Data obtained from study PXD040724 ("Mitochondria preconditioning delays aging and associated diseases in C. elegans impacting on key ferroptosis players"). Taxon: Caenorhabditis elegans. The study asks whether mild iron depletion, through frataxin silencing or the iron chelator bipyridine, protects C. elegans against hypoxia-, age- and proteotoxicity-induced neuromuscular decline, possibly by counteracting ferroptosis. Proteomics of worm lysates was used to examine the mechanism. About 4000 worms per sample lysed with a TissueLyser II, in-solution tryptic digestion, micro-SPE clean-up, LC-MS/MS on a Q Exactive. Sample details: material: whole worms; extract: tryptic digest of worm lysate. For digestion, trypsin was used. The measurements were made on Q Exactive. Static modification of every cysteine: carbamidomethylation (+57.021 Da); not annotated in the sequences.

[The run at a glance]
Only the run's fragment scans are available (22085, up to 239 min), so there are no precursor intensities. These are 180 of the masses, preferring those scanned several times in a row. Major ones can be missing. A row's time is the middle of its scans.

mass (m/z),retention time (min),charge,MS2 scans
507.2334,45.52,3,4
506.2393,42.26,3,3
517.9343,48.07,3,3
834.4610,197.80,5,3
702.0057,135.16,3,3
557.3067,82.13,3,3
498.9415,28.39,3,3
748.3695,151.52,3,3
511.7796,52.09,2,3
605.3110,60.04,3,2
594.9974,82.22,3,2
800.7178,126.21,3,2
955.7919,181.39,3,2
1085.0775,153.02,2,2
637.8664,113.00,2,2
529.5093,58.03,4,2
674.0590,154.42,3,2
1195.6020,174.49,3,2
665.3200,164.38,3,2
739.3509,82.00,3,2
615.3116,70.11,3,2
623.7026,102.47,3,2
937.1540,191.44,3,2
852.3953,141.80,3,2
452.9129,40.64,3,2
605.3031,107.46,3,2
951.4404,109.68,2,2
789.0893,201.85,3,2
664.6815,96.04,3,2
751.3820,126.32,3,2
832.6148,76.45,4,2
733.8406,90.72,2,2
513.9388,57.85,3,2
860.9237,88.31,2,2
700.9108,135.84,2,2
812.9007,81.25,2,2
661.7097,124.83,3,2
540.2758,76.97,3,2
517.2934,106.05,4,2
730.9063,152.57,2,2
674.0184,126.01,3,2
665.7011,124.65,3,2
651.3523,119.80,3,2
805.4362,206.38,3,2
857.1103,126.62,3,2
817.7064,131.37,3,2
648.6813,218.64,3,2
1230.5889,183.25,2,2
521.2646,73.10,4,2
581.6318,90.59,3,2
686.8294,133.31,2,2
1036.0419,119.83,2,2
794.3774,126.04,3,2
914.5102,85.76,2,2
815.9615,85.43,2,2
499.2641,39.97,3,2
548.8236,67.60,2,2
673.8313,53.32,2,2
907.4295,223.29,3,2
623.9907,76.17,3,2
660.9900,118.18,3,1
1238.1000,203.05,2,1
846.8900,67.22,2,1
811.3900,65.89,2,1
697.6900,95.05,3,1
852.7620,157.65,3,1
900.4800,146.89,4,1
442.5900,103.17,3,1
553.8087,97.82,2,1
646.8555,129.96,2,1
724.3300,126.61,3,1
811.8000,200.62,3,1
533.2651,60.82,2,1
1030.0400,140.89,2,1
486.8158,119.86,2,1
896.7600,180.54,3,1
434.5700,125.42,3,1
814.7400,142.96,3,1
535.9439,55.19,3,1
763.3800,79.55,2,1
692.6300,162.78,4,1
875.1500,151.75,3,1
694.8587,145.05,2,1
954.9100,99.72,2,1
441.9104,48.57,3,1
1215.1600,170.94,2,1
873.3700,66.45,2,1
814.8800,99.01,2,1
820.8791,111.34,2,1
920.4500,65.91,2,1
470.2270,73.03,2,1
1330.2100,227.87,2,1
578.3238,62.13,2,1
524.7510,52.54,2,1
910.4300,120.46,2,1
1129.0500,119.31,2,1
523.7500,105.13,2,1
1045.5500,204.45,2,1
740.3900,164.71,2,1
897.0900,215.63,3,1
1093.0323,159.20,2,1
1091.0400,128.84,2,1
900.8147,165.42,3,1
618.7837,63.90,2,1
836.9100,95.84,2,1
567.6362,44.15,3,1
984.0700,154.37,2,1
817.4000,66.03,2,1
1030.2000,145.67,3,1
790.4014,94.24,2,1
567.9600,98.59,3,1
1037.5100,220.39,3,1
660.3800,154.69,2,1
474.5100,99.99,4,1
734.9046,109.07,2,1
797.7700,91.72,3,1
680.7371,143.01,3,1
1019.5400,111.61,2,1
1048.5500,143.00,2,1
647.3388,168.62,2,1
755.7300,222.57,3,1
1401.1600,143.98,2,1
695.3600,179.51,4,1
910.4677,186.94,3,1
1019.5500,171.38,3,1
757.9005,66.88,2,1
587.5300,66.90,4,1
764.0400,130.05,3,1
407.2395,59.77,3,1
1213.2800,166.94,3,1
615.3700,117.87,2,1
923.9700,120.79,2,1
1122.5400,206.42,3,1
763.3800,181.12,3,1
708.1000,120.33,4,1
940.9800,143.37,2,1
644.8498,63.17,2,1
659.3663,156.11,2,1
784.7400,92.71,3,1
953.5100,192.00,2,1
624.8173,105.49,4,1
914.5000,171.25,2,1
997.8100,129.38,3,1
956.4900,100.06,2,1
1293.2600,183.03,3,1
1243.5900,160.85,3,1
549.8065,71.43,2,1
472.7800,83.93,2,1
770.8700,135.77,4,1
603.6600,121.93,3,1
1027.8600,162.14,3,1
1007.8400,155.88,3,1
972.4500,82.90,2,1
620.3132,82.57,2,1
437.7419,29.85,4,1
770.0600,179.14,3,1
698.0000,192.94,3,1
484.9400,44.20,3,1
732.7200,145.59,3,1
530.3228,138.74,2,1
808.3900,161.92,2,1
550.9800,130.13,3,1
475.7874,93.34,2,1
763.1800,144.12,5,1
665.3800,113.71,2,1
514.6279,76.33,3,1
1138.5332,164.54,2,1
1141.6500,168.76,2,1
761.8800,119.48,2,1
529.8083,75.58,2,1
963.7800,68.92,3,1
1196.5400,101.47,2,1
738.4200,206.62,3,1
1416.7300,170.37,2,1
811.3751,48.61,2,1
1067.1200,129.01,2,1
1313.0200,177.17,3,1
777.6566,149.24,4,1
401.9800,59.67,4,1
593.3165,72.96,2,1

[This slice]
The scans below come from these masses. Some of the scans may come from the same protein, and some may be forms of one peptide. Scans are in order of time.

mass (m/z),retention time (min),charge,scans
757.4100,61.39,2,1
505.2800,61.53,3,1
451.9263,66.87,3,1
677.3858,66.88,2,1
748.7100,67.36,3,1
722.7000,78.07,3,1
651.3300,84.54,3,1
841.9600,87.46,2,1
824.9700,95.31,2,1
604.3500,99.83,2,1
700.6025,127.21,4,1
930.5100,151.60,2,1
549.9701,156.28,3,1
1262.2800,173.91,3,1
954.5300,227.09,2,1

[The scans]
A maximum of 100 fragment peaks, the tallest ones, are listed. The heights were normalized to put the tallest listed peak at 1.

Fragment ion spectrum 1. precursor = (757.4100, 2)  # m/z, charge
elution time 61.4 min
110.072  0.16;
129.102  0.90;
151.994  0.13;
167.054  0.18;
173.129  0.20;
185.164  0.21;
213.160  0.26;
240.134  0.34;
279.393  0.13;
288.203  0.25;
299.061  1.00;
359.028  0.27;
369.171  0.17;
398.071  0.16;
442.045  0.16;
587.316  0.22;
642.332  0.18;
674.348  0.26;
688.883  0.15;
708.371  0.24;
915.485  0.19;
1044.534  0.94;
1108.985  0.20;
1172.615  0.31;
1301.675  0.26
Leading candidate: VLEKEQIEQELR
How sure: fairly high, 90%
Fragment ions: 185.164: a2; 213.160: b2; 288.203: y2; 642.332: y10-H2O++; 674.348: y5; 915.485: y7; 1044.534: y8; 1172.615: y9; 1301.675: y10

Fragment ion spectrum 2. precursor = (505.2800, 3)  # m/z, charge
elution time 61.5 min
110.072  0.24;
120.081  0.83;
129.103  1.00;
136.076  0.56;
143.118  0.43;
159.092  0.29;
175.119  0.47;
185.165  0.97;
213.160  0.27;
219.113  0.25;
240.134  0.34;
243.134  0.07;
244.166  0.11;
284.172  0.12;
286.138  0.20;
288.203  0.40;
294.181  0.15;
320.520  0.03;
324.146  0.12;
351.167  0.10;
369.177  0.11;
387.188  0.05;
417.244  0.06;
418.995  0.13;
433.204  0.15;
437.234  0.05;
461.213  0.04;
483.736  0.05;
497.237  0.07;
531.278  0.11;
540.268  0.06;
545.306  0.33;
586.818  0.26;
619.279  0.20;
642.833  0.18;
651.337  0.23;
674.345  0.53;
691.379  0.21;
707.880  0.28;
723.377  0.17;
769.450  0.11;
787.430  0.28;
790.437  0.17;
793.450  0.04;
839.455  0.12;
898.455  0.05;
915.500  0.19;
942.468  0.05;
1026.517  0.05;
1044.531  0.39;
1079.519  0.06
The same neutral mass as scan 1, in a different charge state and at about the same time. The peaks in common include that scan's b2, y2, y5 and y8.
Leading candidate: VLEKEQIEQELR
How sure: high, 99%
Fragment ions: 175.119: y1; 185.165: a2; 213.160: b2; 243.134: LE internal; 288.203: y2; 369.177: EKE-H2O internal; 387.188: EKE internal; 417.244: y3; 545.306: y4; 586.818: y9++; 651.337: y10++; 674.345: y5; 707.880: y11++; 787.430: y6; 898.455: y7-NH3; 1026.517: y8-H2O; 1044.531: y8

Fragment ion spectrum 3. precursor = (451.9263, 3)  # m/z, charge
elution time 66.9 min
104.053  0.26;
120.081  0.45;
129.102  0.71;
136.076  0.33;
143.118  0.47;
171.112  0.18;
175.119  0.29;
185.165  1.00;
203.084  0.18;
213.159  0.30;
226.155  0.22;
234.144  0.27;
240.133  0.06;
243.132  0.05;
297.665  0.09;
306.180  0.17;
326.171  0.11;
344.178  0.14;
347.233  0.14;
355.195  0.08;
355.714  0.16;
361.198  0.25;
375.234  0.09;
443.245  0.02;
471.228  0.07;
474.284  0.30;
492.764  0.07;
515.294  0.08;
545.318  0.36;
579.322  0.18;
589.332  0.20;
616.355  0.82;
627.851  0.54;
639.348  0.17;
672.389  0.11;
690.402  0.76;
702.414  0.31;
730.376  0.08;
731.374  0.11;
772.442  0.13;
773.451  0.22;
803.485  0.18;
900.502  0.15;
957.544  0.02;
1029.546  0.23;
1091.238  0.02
Leading candidate: VPKEQGVAALWR
How sure: high, 99%
Fragment ions: 175.119: y1; 355.195: PKE internal; 361.198: y2; 474.284: y3; 545.318: y4; 579.322: y10++; 616.355: y5; 627.851: y11++; 639.348: b6; 772.442: y7; 900.502: y8; 1029.546: y9

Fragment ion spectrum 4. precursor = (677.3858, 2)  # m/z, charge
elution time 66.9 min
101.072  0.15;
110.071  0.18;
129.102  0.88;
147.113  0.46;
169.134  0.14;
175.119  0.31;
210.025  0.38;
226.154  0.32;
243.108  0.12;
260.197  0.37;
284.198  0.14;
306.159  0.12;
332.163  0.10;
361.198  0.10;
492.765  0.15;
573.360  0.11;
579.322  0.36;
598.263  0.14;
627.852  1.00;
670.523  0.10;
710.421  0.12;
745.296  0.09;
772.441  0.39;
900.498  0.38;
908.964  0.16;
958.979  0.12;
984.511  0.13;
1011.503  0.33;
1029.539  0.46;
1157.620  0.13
Same neutral mass as scan 3, at another charge and at about the same time. Recurring here: scan 3's y1, y2, y7, y8, y9, y10++ and y11++.
Leading candidate: VPKEQGVAALWR
How sure: high, 99%
Fragment ions: 101.072: Imm-Q; 169.134: a2; 175.119: y1; 226.154: PK internal; 361.198: y2; 579.322: y10++; 627.852: y11++; 772.441: y7; 900.498: y8; 1029.539: y9; 1157.620: y10

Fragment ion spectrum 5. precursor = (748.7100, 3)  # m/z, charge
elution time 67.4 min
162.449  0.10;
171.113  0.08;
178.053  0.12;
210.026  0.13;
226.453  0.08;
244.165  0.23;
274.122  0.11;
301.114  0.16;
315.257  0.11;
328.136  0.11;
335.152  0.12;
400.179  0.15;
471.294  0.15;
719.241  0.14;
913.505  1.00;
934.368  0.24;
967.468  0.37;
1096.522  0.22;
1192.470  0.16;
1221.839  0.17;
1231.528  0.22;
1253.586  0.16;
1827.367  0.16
Leading candidate: none found

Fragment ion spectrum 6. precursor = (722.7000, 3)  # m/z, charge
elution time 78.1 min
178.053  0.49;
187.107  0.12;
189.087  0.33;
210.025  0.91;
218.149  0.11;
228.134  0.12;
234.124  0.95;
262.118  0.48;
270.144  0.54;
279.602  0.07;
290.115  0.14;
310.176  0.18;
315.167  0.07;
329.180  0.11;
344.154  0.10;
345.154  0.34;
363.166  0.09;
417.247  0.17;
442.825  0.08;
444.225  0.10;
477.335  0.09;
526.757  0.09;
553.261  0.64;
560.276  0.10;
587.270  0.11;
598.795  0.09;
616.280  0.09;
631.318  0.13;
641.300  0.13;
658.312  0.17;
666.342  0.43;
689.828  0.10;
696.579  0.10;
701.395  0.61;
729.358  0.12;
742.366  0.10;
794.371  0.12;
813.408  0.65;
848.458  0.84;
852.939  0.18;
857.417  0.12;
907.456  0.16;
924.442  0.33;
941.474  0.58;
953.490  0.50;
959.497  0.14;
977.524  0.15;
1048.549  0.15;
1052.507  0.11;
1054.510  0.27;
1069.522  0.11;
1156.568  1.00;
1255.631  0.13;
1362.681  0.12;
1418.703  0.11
Leading candidate: NFTVASKGDQAAQFGNLAQAK
How sure: fairly high, 90%
Fragment ions: 218.149: y2; 234.124: a2; 262.118: b2; 329.180: y3-NH3; 345.154: b3-H2O; 363.166: b3; 417.247: y4; 444.225: b4-H2O; 560.276: b11++; 701.395: y7; 848.458: y8; 852.939: y17++; 959.497: y9-NH3; 1418.703: y14

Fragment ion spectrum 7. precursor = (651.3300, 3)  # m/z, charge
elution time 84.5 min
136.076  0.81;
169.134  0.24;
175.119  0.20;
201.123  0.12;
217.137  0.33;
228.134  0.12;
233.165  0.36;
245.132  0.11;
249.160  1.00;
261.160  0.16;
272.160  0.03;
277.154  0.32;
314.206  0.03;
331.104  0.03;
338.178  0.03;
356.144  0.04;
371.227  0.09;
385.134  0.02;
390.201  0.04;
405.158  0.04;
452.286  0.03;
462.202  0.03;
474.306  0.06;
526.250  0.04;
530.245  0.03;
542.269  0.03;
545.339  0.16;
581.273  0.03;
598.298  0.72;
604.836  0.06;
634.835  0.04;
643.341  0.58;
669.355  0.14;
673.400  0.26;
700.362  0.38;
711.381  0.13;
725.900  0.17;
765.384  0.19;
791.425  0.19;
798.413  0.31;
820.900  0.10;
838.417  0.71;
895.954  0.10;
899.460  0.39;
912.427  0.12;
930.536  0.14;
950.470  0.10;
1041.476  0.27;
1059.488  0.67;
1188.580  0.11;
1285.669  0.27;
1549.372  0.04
Leading candidate: YLFENPEEEKQASLVR
How sure: high, 99%
Fragment ions: 136.076: Imm-Y; 175.119: y1; 201.123: SL internal; 233.165: LF-CO internal; 249.160: a2; 261.160: LF internal; 272.160: ASL internal; 277.154: b2; 356.144: PEE internal; 371.227: ASLV internal; 390.201: LFE internal; 474.306: y4; 545.339: y5; 634.835: y11-NH3++; 643.341: y11++; 673.400: y6; 700.362: y12++; 838.417: y14++; 930.536: y8; 1285.669: y11
Probable co-eluting peptide: IMCTSIPYYR, 2+, precursor 652.31. Ions: 245.132: b2; 598.298: y4; 711.381: y5; 798.413: y6; 899.460: y7; 1059.488: y8

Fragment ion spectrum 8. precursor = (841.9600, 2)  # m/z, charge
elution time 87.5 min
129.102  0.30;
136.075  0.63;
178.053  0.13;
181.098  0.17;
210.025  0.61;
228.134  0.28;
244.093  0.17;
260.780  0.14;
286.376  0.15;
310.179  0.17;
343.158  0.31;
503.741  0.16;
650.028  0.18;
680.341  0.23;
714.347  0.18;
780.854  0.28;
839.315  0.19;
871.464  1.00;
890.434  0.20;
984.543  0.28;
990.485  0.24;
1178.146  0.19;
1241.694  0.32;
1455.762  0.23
Leading candidate: VQDVSGLLPNDLKER
How sure: fairly high, 90%
Fragment ions: 228.134: b2; 343.158: b3; 871.464: y7; 984.543: y8; 1241.694: y11; 1455.762: y13

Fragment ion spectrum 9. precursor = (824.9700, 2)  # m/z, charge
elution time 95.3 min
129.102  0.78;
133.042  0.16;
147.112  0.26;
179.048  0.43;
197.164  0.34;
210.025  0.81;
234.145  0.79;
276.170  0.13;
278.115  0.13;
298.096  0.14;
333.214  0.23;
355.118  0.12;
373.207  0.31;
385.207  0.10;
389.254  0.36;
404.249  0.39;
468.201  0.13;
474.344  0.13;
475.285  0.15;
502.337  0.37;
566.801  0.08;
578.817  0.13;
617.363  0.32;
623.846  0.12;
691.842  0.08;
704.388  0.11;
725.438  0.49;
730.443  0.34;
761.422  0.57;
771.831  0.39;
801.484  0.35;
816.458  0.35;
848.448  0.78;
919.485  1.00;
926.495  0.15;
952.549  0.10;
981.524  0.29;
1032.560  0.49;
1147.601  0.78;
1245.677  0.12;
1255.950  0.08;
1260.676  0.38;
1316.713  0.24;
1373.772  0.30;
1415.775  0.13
Leading candidate: KFLIDLASGGTAAAVSK
How sure: high, 99%
Fragment ions: 129.102: y1-H2O; 147.112: y1; 234.145: y2; 276.170: b2; 333.214: y3; 389.254: b3; 404.249: y4; 474.344: a4; 475.285: y5; 502.337: b4; 578.817: b12-H2O++; 617.363: b5; 704.388: y8; 730.443: b6; 761.422: y9; 801.484: b7; 816.458: p-NH3++; 848.448: y10; 919.485: y11; 1032.560: y12; 1147.601: y13; 1245.677: b13; 1260.676: y14; 1316.713: b14; 1373.772: y15; 1415.775: b15

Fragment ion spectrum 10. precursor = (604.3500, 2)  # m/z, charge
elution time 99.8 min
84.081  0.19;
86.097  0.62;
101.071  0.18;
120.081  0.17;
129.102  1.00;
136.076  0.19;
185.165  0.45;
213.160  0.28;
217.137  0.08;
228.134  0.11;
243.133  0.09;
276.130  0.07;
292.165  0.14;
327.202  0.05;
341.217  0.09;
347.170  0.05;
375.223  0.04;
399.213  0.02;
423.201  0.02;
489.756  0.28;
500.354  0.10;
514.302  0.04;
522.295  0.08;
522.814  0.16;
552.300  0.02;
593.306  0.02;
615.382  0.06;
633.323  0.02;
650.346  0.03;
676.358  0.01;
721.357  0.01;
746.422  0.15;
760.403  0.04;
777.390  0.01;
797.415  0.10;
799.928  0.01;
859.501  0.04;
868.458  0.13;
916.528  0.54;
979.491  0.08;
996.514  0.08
Leading candidate: YKGIMDVLIR
How sure: high, 99%
Fragment ions: 84.081: Imm-K-NH3; 86.097: Imm-L/I; 136.076: Imm-Y; 292.165: b2; 500.354: y4; 514.302: y9-NH3++; 522.814: y9++; 593.306: b5; 615.382: y5; 746.422: y6; 859.501: y7; 916.528: y8

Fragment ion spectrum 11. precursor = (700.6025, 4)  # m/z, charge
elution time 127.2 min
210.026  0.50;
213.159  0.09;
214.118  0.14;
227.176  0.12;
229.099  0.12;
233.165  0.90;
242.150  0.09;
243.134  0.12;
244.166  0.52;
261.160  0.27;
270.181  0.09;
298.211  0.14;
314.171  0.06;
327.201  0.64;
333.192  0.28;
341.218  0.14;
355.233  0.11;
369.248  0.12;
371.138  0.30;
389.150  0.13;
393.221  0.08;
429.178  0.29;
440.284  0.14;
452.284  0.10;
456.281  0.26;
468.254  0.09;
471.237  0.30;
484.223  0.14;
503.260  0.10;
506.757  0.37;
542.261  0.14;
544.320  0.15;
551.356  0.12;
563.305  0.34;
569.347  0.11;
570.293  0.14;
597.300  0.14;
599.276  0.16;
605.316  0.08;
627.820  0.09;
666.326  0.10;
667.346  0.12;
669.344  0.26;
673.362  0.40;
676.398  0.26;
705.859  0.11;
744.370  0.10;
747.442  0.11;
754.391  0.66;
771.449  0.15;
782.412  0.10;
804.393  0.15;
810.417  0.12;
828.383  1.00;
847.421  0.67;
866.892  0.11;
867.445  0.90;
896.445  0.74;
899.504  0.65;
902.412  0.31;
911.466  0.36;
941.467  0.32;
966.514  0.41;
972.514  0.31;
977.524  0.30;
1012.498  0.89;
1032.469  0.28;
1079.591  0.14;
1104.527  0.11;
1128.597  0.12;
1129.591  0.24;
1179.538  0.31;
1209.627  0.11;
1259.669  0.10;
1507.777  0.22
Leading candidate: IFEVRPN(deam)GQSYPMAELVGHSGPVWK
How sure: medium, 70%
Other candidates: IFEVRPNGQSYPMAELVGHSGPVWK with an M+1 precursor (very low, 20%)
Fragment ions (best match): 233.165: a2; 261.160: b2; 270.181: LVG internal; 314.171: AEL internal; 333.192: y2; 429.178: PMAE internal; 468.254: VRPN(deam) internal; 503.260: y14+++; 542.261: PMAEL internal; 673.362: y6; 705.859: y13++; 754.391: y14++; 810.417: y7; 867.445: y8; 966.514: y9; 1079.591: y10; 1507.777: y14

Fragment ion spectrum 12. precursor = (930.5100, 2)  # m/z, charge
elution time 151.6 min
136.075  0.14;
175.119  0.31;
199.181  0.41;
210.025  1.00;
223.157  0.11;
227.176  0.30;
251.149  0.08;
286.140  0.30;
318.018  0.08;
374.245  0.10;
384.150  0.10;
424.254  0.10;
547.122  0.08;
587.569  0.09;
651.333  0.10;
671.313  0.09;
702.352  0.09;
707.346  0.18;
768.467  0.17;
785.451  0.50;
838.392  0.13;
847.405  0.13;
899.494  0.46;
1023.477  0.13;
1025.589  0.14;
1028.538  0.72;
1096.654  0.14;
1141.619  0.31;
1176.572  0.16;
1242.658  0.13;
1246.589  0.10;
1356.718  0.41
Leading candidate: no peptide assigned

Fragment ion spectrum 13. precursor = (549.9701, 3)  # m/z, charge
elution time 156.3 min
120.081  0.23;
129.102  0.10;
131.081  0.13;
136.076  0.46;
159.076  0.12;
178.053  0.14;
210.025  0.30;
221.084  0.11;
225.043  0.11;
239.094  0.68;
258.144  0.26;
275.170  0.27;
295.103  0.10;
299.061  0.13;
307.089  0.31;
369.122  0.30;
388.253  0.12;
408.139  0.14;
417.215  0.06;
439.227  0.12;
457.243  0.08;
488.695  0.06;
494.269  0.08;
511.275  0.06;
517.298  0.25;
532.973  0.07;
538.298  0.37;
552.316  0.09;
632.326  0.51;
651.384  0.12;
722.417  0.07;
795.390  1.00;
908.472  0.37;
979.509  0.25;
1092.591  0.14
Leading candidate: GTGGALVLAIYDEIQK
How sure: high, 99%
Fragment ions: 129.102: y1-H2O; 131.081: a2; 136.076: Imm-Y; 159.076: b2; 258.144: y2-NH3; 275.170: y2; 388.253: y3; 408.139: YDE internal; 439.227: b6-H2O; 457.243: b6; 517.298: y4; 538.298: b7-H2O; 632.326: y5; 651.384: b8-H2O; 722.417: b9-H2O; 795.390: y6; 908.472: y7; 979.509: y8; 1092.591: y9

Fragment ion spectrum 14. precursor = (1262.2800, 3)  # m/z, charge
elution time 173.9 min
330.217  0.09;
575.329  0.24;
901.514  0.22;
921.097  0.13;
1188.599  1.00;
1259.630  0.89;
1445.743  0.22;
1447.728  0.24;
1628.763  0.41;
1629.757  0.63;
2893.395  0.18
Leading candidate: LLETAPCALYHSSFSPCGSFLSVAGDDNVITIWR with an M+1 precursor
How sure: low, 60%
Fragment ions: 575.329: y4; 901.514: y7; 1188.599: y10; 1259.630: y11; 1445.743: y13; 1628.763: y29++

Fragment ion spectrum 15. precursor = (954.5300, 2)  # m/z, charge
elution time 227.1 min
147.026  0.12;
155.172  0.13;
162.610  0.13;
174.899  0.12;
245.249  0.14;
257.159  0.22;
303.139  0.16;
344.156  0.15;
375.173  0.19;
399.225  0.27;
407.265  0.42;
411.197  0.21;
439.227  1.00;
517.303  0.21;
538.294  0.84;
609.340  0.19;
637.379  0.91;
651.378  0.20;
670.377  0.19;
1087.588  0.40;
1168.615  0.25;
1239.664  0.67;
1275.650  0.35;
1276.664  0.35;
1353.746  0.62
Leading candidate: GTGGALVLAIYDEIQKFL
How sure: very low, 35%
Other candidates: GTGGALVLAIYDEIQKFI (very low, 25%)
Fragment ions (best match): 257.159: QK internal; 344.156: b5; 407.265: y3; 439.227: b6-H2O; 538.294: b7-H2O; 651.378: b8-H2O; 1168.615: y9; 1239.664: y10

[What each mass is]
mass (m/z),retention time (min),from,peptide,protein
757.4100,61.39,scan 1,VLEKEQIEQELR,mup-2
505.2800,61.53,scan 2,VLEKEQIEQELR,mup-2
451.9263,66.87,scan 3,VPKEQGVAALWR,ant-1.1
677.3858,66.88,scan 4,VPKEQGVAALWR,ant-1.1
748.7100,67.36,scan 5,unknown,-
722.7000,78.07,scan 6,NFTVASKGDQAAQFGNLAQAK,mup-2
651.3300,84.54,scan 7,YLFENPEEEKQASLVR,mup-2
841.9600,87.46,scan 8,VQDVSGLLPNDLKER,mup-2
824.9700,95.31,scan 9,KFLIDLASGGTAAAVSK,ant-1.1
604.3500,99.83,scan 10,YKGIMDVLIR,ant-1.1
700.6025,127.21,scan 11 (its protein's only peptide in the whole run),IFEVRPN(deam)GQSYPMAELVGHSGPVWK (uncertain),npp-20 (rests on one peptide)
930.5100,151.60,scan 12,unknown,-
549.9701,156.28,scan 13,GTGGALVLAIYDEIQK,ant-1.1
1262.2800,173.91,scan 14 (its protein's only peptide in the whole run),LLETAPCALYHSSFSPCGSFLSVAGDDNVITIWR with an M+1 precursor (uncertain),"npp-20, if the peptide is right (rests on one peptide)"
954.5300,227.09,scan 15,GTGGALVLAIYDEIQKFL (only a guess),"ant-1.1, if the peptide is right"

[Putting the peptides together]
- Scans 1, 2, 6, 7 and 8: 4 peptides of Troponin T (mup-2, Q27371). These scans cover residues 90-101, 176-196, 221-235 and 318-333 of its 405 residues.
- Scans 3, 4, 9, 10 and 13: 4 peptides of ADP/ATP translocase (ant-1.1, O45865). These scans cover residues 11-27, 55-76 and 283-298 of its 300 residues. Scan 15 may belong here too.